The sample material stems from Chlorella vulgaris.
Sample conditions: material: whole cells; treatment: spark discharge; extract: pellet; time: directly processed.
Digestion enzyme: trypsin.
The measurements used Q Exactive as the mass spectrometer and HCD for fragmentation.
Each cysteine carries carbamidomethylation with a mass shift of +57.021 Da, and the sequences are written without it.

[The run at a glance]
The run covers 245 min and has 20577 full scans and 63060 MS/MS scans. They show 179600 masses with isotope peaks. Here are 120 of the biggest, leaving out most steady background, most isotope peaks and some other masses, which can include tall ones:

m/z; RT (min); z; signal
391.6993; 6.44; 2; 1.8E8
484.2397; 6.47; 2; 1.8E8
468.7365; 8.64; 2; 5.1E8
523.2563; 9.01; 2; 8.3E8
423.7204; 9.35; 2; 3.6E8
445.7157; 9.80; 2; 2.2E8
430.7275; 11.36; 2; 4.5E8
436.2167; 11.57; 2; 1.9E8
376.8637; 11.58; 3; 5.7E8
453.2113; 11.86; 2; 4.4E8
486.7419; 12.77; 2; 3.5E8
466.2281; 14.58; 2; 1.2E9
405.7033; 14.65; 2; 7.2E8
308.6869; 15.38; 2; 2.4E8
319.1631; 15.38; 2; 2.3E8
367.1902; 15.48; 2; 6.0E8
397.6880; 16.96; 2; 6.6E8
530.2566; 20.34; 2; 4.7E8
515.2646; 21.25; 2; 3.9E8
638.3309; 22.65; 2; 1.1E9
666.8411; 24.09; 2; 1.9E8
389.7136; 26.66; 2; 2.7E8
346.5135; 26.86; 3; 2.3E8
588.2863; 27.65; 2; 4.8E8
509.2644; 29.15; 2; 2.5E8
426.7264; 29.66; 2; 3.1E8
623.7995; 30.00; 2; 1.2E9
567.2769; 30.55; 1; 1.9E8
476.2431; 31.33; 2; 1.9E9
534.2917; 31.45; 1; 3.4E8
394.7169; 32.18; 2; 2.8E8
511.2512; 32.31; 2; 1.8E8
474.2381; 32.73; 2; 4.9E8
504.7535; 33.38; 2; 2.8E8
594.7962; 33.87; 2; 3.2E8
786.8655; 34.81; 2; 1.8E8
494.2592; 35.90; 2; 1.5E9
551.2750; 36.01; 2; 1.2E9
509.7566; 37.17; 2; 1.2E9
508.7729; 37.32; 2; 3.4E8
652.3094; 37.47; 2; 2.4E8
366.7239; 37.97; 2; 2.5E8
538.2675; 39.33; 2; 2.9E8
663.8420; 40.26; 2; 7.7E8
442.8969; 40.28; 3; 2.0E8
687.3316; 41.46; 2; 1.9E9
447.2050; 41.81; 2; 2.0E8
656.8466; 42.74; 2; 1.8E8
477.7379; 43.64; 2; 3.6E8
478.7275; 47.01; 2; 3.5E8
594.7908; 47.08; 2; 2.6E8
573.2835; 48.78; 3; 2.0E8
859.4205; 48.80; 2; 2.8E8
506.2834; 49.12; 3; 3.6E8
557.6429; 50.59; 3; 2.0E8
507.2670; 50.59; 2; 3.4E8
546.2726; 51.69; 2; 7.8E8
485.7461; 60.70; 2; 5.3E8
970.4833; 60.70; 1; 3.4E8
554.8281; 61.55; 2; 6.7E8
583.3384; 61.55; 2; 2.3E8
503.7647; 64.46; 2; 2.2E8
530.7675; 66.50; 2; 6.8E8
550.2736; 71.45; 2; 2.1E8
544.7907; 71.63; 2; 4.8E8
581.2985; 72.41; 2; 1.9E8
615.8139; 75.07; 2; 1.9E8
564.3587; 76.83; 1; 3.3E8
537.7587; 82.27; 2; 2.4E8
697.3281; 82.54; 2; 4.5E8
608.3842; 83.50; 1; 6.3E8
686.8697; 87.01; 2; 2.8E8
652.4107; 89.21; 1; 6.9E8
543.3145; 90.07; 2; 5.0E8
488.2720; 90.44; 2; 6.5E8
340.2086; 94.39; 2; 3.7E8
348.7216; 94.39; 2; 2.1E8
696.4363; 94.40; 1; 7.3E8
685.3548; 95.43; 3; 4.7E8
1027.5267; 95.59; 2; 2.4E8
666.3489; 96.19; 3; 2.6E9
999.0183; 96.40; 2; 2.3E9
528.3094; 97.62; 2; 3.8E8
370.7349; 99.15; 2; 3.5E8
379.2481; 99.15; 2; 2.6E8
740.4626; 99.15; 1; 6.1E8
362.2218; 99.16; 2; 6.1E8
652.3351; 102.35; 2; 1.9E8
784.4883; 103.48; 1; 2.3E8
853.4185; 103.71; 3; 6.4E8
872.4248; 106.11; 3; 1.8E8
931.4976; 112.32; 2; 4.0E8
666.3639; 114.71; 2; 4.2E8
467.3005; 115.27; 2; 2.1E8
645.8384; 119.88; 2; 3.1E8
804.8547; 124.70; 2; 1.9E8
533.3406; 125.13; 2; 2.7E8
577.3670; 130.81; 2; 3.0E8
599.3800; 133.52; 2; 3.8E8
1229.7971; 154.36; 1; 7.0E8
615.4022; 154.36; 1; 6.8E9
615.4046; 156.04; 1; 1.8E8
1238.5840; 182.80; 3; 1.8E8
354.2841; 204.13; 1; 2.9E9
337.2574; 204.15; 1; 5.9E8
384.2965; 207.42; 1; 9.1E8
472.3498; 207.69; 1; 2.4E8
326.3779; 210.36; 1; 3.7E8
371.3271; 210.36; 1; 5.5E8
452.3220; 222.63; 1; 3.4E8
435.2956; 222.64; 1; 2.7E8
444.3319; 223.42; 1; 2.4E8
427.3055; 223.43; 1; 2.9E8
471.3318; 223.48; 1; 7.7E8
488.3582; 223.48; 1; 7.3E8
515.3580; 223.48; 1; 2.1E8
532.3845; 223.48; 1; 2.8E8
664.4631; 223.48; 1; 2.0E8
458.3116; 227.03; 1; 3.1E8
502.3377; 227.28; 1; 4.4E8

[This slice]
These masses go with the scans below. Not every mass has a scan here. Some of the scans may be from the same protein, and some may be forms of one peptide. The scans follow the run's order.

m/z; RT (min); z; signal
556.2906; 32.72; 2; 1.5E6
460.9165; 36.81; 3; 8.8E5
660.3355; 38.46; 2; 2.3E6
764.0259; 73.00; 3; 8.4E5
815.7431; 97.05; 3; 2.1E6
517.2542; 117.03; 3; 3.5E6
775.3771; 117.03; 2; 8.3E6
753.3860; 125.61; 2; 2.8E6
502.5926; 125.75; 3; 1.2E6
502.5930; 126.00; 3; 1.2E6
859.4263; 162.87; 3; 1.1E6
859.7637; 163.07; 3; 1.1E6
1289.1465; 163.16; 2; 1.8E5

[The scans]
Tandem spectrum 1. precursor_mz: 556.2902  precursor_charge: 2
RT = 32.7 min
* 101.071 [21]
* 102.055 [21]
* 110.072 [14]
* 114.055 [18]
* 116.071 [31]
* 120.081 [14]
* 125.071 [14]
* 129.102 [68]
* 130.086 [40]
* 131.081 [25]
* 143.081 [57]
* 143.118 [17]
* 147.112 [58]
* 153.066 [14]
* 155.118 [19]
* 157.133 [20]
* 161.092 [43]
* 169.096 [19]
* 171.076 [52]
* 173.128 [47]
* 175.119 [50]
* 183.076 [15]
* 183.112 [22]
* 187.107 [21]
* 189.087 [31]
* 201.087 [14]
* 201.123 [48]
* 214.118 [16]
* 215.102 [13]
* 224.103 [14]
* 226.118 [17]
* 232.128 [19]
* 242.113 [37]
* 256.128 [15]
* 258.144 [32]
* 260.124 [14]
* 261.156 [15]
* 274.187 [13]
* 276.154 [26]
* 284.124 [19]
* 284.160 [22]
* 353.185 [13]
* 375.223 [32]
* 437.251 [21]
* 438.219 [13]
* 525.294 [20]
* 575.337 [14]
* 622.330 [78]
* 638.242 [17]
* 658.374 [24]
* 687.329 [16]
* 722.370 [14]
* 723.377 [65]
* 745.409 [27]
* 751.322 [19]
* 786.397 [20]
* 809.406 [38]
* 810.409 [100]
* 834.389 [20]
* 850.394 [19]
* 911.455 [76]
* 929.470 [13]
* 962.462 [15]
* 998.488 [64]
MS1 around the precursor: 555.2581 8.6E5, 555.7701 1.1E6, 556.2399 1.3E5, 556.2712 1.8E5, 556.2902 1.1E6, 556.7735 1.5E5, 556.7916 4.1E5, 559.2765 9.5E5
Marked peaks: {"y1": 175.119, "y2": 274.187, "y3": 437.251, "y5": 622.330, "y6": 723.377, "y7": 810.409, "y8": 911.455, "y9": 998.488, "b2": 201.123, "y6-H2O++": 353.185, "b2-H2O": 183.112, "b3-H2O": 284.160, "a2": 173.128, "imm Q": 101.071}
Peptide: LSTSTGQYVR
Conf.: firm
Protein: Uncharacterized protein (D9Q98_003390, A0A9D4YYW9)

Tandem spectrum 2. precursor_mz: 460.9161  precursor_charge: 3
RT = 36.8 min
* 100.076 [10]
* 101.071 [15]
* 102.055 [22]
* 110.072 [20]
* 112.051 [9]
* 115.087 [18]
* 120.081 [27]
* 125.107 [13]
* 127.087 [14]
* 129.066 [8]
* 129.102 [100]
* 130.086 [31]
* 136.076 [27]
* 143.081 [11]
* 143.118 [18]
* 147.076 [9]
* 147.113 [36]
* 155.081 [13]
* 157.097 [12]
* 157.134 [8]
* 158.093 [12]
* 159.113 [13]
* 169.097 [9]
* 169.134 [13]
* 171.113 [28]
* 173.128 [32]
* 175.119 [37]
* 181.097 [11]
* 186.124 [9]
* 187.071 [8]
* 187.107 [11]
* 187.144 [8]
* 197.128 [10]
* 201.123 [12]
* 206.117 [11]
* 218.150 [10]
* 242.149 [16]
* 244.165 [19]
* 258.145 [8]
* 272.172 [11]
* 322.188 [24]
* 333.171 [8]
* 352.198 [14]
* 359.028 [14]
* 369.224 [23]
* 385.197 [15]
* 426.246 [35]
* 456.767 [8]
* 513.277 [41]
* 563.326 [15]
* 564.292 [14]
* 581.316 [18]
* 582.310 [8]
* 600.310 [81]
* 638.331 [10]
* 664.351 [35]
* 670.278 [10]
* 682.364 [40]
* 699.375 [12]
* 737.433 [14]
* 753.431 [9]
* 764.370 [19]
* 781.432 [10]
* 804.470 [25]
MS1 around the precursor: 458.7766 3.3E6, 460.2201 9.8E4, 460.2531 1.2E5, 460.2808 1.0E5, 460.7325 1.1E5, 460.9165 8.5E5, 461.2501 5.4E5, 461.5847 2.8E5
Marked peaks: {"y1": 175.119, "y2": 272.172, "y3": 369.224, "y4": 426.246, "y5": 513.277, "y6": 600.310, "y7": 699.375, "b3": 385.197, "b5": 581.316, "b6": 682.364, "b7": 781.432, "y1-NH3": 158.093, "y3-NH3": 352.198, "b5-NH3": 564.292, "b6-H2O": 664.351, "b6-NH3++": 333.171}
Peptide: NNRPVTVSSGPPR
Conf.: firm
Protein: Rhodanese domain-containing protein (D9Q98_006445, A0A9D4TKB0)

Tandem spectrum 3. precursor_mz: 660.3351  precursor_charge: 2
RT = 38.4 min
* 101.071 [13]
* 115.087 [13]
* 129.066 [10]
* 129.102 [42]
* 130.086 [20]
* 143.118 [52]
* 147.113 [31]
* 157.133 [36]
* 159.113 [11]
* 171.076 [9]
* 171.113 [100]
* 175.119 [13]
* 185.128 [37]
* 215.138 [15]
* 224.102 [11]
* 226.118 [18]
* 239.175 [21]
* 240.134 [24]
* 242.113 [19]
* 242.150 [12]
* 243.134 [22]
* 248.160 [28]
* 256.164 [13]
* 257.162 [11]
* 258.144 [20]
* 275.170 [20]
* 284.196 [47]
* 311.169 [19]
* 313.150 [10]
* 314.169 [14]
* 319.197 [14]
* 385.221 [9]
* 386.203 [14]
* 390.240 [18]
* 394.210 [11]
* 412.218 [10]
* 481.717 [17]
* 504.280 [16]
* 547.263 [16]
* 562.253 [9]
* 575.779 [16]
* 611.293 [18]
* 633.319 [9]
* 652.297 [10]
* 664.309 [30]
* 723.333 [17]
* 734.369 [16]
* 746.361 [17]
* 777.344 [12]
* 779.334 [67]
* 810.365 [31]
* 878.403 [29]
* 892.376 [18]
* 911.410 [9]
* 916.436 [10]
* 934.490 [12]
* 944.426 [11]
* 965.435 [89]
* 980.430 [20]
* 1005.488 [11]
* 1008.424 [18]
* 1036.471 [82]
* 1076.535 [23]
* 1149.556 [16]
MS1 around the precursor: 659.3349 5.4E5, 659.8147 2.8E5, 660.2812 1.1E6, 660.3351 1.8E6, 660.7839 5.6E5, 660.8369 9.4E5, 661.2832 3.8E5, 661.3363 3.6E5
Marked peaks: {"y1": 147.113, "y2": 275.170, "y4": 504.280, "y5": 664.309, "y6": 779.334, "y7": 878.403, "y8": 965.435, "y9": 1036.471, "y10": 1149.556, "b2": 171.113, "b3": 284.196, "y1-H2O": 129.102, "y1-NH3": 130.086, "y2-H2O": 257.162, "y2-NH3": 258.144, "y3-H2O": 385.221, "y3-NH3": 386.203, "a2": 143.118, "int AI-CO": 157.133, "int AI": 185.128, "int AIA": 256.164, "imm Q": 101.071}
Peptide: VAIASVDCTQQK
Conf.: firm
Protein: Thioredoxin domain-containing protein (D9Q98_004275, A0A9D4TRP4)

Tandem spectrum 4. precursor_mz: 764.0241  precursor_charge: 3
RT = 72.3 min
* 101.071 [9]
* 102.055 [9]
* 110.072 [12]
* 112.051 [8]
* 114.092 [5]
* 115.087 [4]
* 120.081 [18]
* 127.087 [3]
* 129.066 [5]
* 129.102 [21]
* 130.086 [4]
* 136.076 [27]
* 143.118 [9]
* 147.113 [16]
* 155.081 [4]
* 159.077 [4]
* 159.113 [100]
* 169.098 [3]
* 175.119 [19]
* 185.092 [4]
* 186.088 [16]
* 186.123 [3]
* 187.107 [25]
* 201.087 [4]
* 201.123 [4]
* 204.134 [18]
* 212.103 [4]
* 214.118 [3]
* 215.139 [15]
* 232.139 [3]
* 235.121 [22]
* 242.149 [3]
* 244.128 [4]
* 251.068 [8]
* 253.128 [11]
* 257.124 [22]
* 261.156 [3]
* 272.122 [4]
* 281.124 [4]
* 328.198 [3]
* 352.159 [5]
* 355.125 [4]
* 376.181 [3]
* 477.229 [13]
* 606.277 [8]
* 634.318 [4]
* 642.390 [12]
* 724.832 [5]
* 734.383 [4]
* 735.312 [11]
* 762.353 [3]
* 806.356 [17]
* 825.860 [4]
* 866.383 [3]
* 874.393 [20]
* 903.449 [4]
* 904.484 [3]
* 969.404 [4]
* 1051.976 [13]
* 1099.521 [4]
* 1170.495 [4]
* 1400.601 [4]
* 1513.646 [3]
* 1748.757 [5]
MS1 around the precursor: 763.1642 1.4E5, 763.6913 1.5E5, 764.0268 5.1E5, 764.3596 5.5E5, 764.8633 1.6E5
Marked peaks: {"y1": 147.113, "y2": 204.134, "y4": 376.181, "y5": 477.229, "y6": 606.277, "y7": 735.312, "y8": 806.356, "y9": 969.404, "y16": 1748.757, "b2": 187.107, "b3": 244.128, "y1-H2O": 129.102, "y1-NH3": 130.086, "y2-H2O": 186.123, "b2-H2O": 169.098, "a2": 159.113, "int TG": 159.077, "int GQ": 186.088, "int AE": 201.087, "int LT": 215.139, "int GQA": 257.124, "imm Q": 101.071, "imm E": 102.055, "imm H": 110.072, "imm Y": 136.076}
Peptide: SVGQAVPHLTESDYAEETGDGK
Conf.: firm
Protein: Thioredoxin domain-containing protein (D9Q98_004275, A0A9D4TRP4)

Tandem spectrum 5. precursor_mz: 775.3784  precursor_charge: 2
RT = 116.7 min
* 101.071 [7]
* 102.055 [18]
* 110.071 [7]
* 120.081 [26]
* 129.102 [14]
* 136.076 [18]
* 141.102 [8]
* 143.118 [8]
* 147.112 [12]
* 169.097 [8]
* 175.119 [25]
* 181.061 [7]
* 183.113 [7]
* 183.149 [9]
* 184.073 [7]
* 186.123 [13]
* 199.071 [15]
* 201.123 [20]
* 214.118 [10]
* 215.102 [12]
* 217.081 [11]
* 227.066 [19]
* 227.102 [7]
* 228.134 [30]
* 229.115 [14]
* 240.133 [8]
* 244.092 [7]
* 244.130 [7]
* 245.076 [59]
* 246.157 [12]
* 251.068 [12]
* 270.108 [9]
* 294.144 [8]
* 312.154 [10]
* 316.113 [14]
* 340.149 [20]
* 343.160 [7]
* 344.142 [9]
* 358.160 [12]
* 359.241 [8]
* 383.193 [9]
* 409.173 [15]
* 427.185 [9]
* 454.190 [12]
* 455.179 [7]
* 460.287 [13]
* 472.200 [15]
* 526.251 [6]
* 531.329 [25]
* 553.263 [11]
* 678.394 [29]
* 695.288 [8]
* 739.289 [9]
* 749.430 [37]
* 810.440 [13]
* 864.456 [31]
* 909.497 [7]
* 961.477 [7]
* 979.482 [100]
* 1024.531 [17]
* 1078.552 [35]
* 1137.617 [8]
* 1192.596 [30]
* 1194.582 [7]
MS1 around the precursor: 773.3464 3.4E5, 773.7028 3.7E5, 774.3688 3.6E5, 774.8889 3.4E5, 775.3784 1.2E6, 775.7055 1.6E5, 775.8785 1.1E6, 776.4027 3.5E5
Marked peaks: {"y1": 175.119, "y2": 246.157, "y3": 359.241, "y4": 460.287, "y5": 531.329, "y6": 678.394, "y7": 749.430, "y8": 864.456, "y9": 979.482, "y10": 1078.552, "y11": 1192.596, "b2": 245.076, "b3": 358.160, "b4": 472.200, "y9-H2O": 961.477, "b2-H2O": 227.066, "b3-H2O": 340.149, "b4-H2O": 454.190, "b4-NH3": 455.179, "b5-H2O": 553.263, "a1": 102.055, "a2": 217.081, "int NV-CO": 186.123, "int NV": 214.118, "int VD": 215.102, "int LN": 228.134, "int DLN": 343.160, "imm F": 120.081}
Peptide: EDLNVDDAFATIAR
Conf.: firm
Protein: Uncharacterized protein (D9Q98_007492, A0A9D4YVU3)

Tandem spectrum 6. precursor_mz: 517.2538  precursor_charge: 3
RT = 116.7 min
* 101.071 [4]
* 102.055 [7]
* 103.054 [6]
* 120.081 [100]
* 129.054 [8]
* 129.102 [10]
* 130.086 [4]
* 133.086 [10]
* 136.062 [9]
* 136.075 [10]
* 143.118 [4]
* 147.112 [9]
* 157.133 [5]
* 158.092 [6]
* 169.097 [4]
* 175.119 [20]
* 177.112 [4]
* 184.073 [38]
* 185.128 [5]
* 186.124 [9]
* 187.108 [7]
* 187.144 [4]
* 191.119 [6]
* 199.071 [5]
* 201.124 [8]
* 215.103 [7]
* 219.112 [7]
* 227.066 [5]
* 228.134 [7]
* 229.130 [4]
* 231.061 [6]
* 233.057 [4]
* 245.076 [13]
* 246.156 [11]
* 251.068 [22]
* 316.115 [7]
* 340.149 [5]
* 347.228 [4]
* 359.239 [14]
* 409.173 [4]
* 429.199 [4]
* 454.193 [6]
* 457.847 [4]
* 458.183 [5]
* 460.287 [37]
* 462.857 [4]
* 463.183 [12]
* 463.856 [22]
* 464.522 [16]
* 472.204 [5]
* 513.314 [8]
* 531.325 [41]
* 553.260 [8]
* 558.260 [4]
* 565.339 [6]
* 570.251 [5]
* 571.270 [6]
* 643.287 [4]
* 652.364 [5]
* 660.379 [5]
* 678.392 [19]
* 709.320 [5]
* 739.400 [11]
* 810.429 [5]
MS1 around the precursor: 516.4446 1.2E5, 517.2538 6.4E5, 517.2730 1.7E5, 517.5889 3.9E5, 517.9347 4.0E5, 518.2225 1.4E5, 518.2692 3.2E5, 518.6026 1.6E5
The same neutral mass as scan 5, at another charge and at about the same time. Shared peaks include scan 5's b2, b4, y1, y2, y3, y4, y5 and y6.
Marked peaks: {"y1": 175.119, "y2": 246.156, "y3": 359.239, "y4": 460.287, "y5": 531.325, "y6": 678.392, "b2": 245.076, "b4": 472.204, "b5": 571.270, "y1-NH3": 158.092, "y2-NH3": 229.130, "y5-H2O": 513.314, "y6-H2O": 660.379, "b2-H2O": 227.066, "b3-H2O": 340.149, "b4-H2O": 454.193, "b5-H2O": 553.260, "a1": 102.055, "int IA-CO": 157.133, "int IA": 185.128, "int VD-CO": 187.108, "int AF-CO": 191.119, "int VD": 215.103, "int AF": 219.112, "int LN": 228.134, "int DD": 231.061, "imm F": 120.081}
Peptide: EDLNVDDAFATIAR
Conf.: firm
Protein: Uncharacterized protein (D9Q98_007492, A0A9D4YVU3)

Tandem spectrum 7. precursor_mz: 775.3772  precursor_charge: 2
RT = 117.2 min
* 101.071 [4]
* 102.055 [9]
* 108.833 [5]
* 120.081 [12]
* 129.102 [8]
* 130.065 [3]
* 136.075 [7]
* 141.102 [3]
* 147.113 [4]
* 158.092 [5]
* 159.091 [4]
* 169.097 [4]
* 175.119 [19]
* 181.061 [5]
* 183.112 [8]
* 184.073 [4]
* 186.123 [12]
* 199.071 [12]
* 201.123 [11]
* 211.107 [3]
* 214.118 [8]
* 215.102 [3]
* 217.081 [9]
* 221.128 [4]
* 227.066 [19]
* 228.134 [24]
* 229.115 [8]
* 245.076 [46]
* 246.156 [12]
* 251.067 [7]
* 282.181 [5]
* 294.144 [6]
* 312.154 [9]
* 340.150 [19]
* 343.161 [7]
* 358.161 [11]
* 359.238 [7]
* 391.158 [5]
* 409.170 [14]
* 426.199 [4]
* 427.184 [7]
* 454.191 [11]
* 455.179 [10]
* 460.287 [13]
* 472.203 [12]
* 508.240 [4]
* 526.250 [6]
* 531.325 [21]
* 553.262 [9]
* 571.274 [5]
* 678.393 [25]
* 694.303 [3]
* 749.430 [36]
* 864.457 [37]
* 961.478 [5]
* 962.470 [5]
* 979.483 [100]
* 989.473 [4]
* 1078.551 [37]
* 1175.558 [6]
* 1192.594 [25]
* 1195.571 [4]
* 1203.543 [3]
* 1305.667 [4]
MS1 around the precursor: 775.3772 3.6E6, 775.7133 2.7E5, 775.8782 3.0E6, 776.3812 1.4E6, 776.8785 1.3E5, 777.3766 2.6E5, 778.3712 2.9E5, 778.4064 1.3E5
Same neutral mass as scan 6, in a different charge state. The peaks in common include that scan's b4, b5, y1, y2, y3, y4, y5 and y6.
Marked peaks: {"y1": 175.119, "y2": 246.156, "y3": 359.238, "y4": 460.287, "y5": 531.325, "y6": 678.393, "y7": 749.430, "y8": 864.457, "y9": 979.483, "y10": 1078.551, "y11": 1192.594, "y12": 1305.667, "b2": 245.076, "b3": 358.161, "b4": 472.203, "b5": 571.274, "y1-NH3": 158.092, "y9-H2O": 961.478, "y11-NH3": 1175.558, "b2-H2O": 227.066, "b3-H2O": 340.150, "b4-H2O": 454.191, "b4-NH3": 455.179, "b5-H2O": 553.262, "a1": 102.055, "a2": 217.081, "int NV-CO": 186.123, "int NV": 214.118, "int VD": 215.102, "int LN": 228.134, "int DLN": 343.161, "imm F": 120.081}
Peptide: EDLNVDDAFATIAR
Conf.: firm
Protein: Uncharacterized protein (D9Q98_007492, A0A9D4YVU3)

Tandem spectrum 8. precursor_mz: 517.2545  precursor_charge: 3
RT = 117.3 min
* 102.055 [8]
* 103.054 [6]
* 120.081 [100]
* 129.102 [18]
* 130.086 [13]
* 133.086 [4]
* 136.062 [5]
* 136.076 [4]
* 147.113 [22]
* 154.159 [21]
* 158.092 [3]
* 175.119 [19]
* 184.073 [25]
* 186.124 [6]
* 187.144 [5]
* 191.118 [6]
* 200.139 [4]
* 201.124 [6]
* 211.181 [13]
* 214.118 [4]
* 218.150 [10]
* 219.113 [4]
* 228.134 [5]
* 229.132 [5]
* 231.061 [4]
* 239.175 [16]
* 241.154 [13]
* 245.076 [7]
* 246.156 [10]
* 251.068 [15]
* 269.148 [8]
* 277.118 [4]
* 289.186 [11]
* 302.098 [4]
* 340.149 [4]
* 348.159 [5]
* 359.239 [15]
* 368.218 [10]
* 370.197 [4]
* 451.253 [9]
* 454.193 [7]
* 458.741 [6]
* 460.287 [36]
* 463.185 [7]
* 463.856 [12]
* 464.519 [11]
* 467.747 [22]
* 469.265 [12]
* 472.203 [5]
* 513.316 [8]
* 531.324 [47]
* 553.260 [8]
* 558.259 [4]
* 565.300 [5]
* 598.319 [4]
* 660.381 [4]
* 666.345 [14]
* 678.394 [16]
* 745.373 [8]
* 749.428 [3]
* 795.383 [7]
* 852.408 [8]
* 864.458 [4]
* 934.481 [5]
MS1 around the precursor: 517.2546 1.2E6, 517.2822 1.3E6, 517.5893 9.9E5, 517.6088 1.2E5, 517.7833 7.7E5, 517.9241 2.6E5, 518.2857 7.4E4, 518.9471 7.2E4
The same neutral mass as scan 5, at another charge. The peaks in common include scan 5's y1, y2, y3, y4, y5, y6, y7 and y8.
Marked peaks: {"y1": 175.119, "y2": 246.156, "y3": 359.239, "y4": 460.287, "y5": 531.324, "y6": 678.394, "y7": 749.428, "y8": 864.458, "b2": 245.076, "b4": 472.203, "y1-NH3": 158.092, "y2-NH3": 229.132, "y5-H2O": 513.316, "y6-H2O": 660.381, "b3-H2O": 340.149, "b4-H2O": 454.193, "b5-H2O": 553.260, "a1": 102.055, "int NV-CO": 186.124, "int AF-CO": 191.118, "int LN-CO": 200.139, "int NV": 214.118, "int AF": 219.113, "int LN": 228.134, "int DD": 231.061, "int DDA": 302.098, "imm F": 120.081}
Peptide: EDLNVDDAFATIAR
Conf.: firm
Protein: Uncharacterized protein (D9Q98_007492, A0A9D4YVU3)

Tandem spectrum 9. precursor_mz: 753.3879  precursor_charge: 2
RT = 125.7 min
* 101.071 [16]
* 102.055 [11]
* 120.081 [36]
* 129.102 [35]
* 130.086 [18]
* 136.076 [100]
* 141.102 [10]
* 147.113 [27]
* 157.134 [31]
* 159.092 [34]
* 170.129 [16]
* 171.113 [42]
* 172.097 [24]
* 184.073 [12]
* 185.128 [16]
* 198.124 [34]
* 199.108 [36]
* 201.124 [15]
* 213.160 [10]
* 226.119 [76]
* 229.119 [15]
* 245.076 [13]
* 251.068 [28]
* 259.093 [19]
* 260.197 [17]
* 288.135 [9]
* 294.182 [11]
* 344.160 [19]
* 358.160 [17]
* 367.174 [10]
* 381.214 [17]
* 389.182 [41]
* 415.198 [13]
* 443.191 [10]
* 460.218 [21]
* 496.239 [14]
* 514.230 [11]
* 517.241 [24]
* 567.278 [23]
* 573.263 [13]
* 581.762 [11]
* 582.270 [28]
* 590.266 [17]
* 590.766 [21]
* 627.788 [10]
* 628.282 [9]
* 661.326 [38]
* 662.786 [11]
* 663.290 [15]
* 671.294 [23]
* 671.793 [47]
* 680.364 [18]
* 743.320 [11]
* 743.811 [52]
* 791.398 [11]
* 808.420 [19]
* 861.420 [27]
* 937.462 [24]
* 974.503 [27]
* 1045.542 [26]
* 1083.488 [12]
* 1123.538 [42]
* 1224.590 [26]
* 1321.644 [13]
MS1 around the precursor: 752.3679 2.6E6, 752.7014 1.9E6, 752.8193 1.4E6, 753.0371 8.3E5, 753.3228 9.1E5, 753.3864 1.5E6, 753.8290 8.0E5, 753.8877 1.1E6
Marked peaks: {"y1": 147.113, "y2": 294.182, "y3": 381.214, "y4": 496.239, "y5": 567.278, "y6": 680.364, "y7": 808.420, "y8": 937.462, "y9": 1123.538, "y10": 1224.590, "y11": 1321.644, "y11++": 661.326, "b2": 185.128, "y1-H2O": 129.102, "y1-NH3": 130.086, "y7-NH3": 791.398, "a2": 157.134, "int PTWE": 514.230, "imm Q": 101.071, "imm E": 102.055, "imm F": 120.081, "imm W": 159.092}
Peptide: LAPTWEQLADSFK
Conf.: firm
Protein: Thioredoxin domain-containing protein (D9Q98_004275, A0A9D4TRP4)

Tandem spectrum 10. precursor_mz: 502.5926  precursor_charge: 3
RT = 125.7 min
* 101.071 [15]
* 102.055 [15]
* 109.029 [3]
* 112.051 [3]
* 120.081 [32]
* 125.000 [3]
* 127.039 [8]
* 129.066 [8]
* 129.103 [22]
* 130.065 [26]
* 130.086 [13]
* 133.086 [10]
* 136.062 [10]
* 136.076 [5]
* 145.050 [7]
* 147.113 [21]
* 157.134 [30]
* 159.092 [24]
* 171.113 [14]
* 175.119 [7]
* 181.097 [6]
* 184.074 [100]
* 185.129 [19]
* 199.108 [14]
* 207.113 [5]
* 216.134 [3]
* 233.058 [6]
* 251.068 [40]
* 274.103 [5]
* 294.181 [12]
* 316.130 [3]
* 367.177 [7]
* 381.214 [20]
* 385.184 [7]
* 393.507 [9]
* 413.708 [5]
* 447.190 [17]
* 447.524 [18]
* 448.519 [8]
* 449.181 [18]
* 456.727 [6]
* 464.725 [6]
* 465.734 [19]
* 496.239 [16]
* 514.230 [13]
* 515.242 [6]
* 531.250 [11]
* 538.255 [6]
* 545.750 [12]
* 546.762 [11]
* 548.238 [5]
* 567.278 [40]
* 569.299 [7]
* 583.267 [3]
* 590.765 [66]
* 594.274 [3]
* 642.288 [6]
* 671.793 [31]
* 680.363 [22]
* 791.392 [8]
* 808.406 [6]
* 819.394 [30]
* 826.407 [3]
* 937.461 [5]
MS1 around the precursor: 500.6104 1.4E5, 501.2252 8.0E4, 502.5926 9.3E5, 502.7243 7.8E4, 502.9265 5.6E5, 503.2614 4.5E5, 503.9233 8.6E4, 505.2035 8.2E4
The same neutral mass as scan 9, in a different charge state and at about the same time. Shared peaks include scan 9's y1, y2, y3, y4, y5, y6, y7 and y8.
Marked peaks: {"y1": 147.113, "y2": 294.181, "y3": 381.214, "y4": 496.239, "y5": 567.278, "y6": 680.363, "y7": 808.406, "y8": 937.461, "b2": 185.129, "b5": 569.299, "b7": 826.407, "y1-H2O": 129.103, "y1-NH3": 130.086, "y7-NH3": 791.392, "a2": 157.134, "int ADS": 274.103, "int PTW-H2O": 367.177, "int PTW": 385.184, "int PTWE": 514.230, "int PTWEQ": 642.288, "imm Q": 101.071, "imm E": 102.055, "imm F": 120.081, "imm W": 159.092}
Peptide: LAPTWEQLADSFK
Conf.: firm
Protein: Thioredoxin domain-containing protein (D9Q98_004275, A0A9D4TRP4)

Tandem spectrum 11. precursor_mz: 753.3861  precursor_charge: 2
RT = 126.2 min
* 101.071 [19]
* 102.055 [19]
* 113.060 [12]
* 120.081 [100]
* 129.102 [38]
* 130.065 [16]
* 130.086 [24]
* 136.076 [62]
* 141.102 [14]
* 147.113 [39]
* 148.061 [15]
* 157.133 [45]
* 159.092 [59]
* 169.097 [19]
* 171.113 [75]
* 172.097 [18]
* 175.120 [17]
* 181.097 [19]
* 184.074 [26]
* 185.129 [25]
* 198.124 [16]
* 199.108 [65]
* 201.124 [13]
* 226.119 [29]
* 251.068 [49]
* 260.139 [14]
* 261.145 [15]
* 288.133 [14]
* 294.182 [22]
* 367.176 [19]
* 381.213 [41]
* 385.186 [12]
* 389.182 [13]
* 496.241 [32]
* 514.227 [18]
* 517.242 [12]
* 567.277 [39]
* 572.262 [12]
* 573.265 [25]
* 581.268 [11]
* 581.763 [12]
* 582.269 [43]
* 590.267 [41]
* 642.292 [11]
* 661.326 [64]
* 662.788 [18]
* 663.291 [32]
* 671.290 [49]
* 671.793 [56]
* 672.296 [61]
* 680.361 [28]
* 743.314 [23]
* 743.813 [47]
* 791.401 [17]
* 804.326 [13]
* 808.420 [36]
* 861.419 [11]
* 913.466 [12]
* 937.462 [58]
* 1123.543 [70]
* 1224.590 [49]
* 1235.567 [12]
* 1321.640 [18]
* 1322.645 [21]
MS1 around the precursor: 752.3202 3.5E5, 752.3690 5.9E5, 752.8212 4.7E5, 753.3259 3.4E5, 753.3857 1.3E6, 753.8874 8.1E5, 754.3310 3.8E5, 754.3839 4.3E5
Same neutral mass as scan 10, at another charge and at about the same time. Recurring here: scan 10's y1, y2, y3, y4, y5, y6, y7 and y8.
Marked peaks: {"y1": 147.113, "y2": 294.182, "y3": 381.213, "y4": 496.241, "y5": 567.277, "y6": 680.361, "y7": 808.420, "y8": 937.462, "y9": 1123.543, "y10": 1224.590, "y11": 1321.640, "y11++": 661.326, "b2": 185.129, "y1-H2O": 129.102, "y1-NH3": 130.086, "y7-NH3": 791.401, "a2": 157.133, "int PTW-H2O": 367.176, "int PTW": 385.186, "int PTWE": 514.227, "int PTWEQ": 642.292, "imm Q": 101.071, "imm E": 102.055, "imm F": 120.081, "imm W": 159.092, "y11 isotope": 1322.645}
Peptide: LAPTWEQLADSFK
Conf.: firm
Protein: Thioredoxin domain-containing protein (D9Q98_004275, A0A9D4TRP4)

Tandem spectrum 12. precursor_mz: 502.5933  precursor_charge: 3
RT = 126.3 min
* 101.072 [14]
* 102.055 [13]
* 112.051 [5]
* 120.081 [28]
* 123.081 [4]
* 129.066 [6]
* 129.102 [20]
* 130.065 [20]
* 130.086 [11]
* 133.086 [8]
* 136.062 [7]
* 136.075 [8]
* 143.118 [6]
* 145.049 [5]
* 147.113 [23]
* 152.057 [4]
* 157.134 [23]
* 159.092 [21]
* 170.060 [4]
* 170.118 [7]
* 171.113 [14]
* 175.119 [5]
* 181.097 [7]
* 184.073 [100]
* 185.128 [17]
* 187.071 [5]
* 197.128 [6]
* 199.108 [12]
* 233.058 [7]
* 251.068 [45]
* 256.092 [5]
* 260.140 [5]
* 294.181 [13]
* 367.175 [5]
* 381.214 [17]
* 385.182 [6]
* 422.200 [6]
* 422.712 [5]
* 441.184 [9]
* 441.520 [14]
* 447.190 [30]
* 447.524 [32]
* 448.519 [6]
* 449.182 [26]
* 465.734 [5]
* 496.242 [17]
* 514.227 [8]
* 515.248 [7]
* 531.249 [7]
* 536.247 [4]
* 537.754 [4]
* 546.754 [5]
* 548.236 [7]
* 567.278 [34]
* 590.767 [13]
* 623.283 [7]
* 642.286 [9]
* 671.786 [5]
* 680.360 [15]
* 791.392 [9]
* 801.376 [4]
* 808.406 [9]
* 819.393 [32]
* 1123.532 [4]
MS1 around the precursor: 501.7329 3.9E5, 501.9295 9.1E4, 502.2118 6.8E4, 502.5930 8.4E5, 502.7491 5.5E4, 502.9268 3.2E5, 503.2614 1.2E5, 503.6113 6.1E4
Same neutral mass as scan 11, in a different charge state and at about the same time. Recurring here: scan 11's b2, y1, y2, y3, y4, y5, y6 and y9.
Marked peaks: {"y1": 147.113, "y2": 294.181, "y3": 381.214, "y4": 496.242, "y5": 567.278, "y6": 680.360, "y9": 1123.532, "b2": 185.128, "y1-H2O": 129.102, "y1-NH3": 130.086, "y7-NH3": 791.392, "a2": 157.134, "int PTWE": 514.227, "int PTWEQ": 642.286, "imm Q": 101.072, "imm E": 102.055, "imm F": 120.081, "imm W": 159.092}
Peptide: LAPTWEQLADSFK
Conf.: firm
Protein: Thioredoxin domain-containing protein (D9Q98_004275, A0A9D4TRP4)

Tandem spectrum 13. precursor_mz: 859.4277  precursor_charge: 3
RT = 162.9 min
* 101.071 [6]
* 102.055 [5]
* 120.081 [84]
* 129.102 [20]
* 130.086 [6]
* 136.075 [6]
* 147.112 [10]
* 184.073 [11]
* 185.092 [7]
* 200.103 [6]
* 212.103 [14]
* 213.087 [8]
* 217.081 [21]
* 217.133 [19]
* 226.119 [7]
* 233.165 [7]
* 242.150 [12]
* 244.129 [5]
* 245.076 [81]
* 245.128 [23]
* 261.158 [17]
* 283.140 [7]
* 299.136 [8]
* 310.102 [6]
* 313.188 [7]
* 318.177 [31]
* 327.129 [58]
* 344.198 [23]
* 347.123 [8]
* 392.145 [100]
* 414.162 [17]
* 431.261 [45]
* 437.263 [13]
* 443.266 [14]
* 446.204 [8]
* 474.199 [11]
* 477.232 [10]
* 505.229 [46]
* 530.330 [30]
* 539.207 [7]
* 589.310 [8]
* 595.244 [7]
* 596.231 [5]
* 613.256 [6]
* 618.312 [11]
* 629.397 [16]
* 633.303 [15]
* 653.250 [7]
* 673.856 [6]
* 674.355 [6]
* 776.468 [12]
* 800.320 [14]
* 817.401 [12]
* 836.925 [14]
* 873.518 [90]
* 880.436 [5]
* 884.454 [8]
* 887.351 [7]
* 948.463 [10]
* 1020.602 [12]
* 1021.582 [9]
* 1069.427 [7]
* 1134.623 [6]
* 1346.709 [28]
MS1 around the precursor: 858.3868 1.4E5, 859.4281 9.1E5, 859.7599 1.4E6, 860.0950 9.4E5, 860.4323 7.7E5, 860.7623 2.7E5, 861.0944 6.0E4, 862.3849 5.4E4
Marked peaks: {"y1": 147.112, "y2": 261.158, "y3": 318.177, "y4": 431.261, "y5": 530.330, "y6": 629.397, "y7": 776.468, "y8": 873.518, "y8++": 437.263, "y10": 1134.623, "y12": 1346.709, "y12++": 673.856, "y15++": 836.925, "y16++": 880.436, "b2": 245.076, "b3": 392.145, "b4": 505.229, "b5": 618.312, "b7": 817.401, "y1-H2O": 129.102, "y1-NH3": 130.086, "y2-NH3": 244.129, "a2": 217.081, "a4": 477.232, "int SP": 185.092, "int QA": 200.103, "int PN": 212.103, "int DP": 213.087, "int FP-CO": 217.133, "int IQ": 242.150, "int FP": 245.128, "int SPN": 299.136, "int IQA": 313.188, "int PND": 327.129, "int PFV": 344.198, "int SPND": 414.162, "int PFVV": 443.266, "int PDNF": 474.199, "int PNDPD": 539.207, "int PNDPDN": 653.250, "imm Q": 101.071, "imm E": 102.055, "imm F": 120.081, "y12++ isotope": 674.355}
Peptide: DEFLIQASPNDPDNFPFVVLGNK
Conf.: firm
Protein: Uncharacterized protein (D9Q98_007492, A0A9D4YVU3)

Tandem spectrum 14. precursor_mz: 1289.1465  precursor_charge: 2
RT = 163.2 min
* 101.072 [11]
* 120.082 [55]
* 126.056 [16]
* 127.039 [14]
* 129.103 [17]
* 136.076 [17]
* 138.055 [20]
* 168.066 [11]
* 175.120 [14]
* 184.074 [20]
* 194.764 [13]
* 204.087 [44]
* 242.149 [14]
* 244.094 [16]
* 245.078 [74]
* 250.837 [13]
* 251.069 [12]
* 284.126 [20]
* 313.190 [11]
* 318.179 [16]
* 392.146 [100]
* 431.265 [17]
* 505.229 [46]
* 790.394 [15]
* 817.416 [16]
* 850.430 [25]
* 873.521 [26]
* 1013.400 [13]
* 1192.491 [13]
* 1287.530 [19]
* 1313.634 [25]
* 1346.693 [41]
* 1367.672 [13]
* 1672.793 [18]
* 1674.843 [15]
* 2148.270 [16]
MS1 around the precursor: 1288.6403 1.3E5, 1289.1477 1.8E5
Marked peaks: {"y3": 318.179, "y4": 431.265, "y8": 873.521, "b2": 245.078, "b3": 392.146, "b4": 505.229, "b7": 817.416, "y1-H2O": 129.103, "int IQ": 242.149, "int IQA": 313.190, "imm Q": 101.072, "imm F": 120.082}
Peptide: DEFLIQASPNDPDNFPFVVLGNK as its M+1 isotope
Conf.: good
Protein: Uncharacterized protein (D9Q98_007492, A0A9D4YVU3)

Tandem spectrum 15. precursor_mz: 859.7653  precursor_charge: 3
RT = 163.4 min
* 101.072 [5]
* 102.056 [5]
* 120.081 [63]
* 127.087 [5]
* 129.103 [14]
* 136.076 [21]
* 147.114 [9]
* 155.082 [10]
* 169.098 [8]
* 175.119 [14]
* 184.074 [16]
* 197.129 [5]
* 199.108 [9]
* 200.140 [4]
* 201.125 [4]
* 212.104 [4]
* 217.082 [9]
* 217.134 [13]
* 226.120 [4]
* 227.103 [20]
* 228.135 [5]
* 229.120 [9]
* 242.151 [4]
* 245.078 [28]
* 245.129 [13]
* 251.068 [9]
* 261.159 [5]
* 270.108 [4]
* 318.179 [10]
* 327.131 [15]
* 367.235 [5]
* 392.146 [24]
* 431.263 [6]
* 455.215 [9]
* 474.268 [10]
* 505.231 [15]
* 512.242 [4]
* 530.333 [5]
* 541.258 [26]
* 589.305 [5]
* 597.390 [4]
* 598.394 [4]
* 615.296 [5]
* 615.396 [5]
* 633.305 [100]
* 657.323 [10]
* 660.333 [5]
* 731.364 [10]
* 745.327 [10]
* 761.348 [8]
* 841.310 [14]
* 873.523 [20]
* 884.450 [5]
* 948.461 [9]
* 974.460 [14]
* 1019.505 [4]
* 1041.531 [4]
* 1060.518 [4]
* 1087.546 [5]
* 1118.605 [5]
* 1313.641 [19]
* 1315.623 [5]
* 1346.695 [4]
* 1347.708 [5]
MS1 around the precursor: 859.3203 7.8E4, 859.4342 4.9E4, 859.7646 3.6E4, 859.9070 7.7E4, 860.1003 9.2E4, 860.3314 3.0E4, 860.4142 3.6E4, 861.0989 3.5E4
Marked peaks: {"y1": 147.114, "y2": 261.159, "y3": 318.179, "y4": 431.263, "y5": 530.333, "y8": 873.523, "b2": 245.078, "b3": 392.146, "b4": 505.231, "y1-H2O": 129.103, "a2": 217.082, "int PND": 327.131, "imm Q": 101.072, "imm E": 102.056, "imm F": 120.081}
Peptide: DEFLIQASPNDPDNFPFVVLGNK as its M+1 isotope
Conf.: good
Next best: DEFLIQASPNDPDN[Deamidated]FPFVVLGNK, speculative
Protein: Uncharacterized protein (D9Q98_007492, A0A9D4YVU3)

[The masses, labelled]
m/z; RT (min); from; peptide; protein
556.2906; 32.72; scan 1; LSTSTGQYVR; Uncharacterized protein (A0A9D4YYW9)
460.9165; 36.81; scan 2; NNRPVTVSSGPPR; Rhodanese domain-containing protein (A0A9D4TKB0)
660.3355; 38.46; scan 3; VAIASVDCTQQK; Thioredoxin domain-containing protein (A0A9D4TRP4)
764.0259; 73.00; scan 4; SVGQAVPHLTESDYAEETGDGK; Thioredoxin domain-containing protein (A0A9D4TRP4)
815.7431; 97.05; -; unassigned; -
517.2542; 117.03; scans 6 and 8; EDLNVDDAFATIAR; Uncharacterized protein (A0A9D4YVU3)
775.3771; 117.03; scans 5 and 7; EDLNVDDAFATIAR; Uncharacterized protein (A0A9D4YVU3)
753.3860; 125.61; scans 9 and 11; LAPTWEQLADSFK; Thioredoxin domain-containing protein (A0A9D4TRP4)
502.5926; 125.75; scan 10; LAPTWEQLADSFK; Thioredoxin domain-containing protein (A0A9D4TRP4)
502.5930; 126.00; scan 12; LAPTWEQLADSFK; Thioredoxin domain-containing protein (A0A9D4TRP4)
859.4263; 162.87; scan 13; DEFLIQASPNDPDNFPFVVLGNK; Uncharacterized protein (A0A9D4YVU3)
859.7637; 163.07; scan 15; DEFLIQASPNDPDNFPFVVLGNK as its M+1 isotope; Uncharacterized protein (A0A9D4YVU3)
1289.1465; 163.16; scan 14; DEFLIQASPNDPDNFPFVVLGNK as its M+1 isotope; Uncharacterized protein (A0A9D4YVU3)

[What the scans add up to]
- Scans 3, 4, 9, 10, 11 and 12: 3 peptides of Thioredoxin domain-containing protein (D9Q98_004275, A0A9D4TRP4). These scans cover residues 18-39, 56-68 and 73-84 of its 136 residues.
- Scans 5, 6, 7, 8, 13, 14 and 15: 2 peptides of Uncharacterized protein (D9Q98_007492, A0A9D4YVU3). These scans cover residues 104-126 and 161-174 of its 453 residues.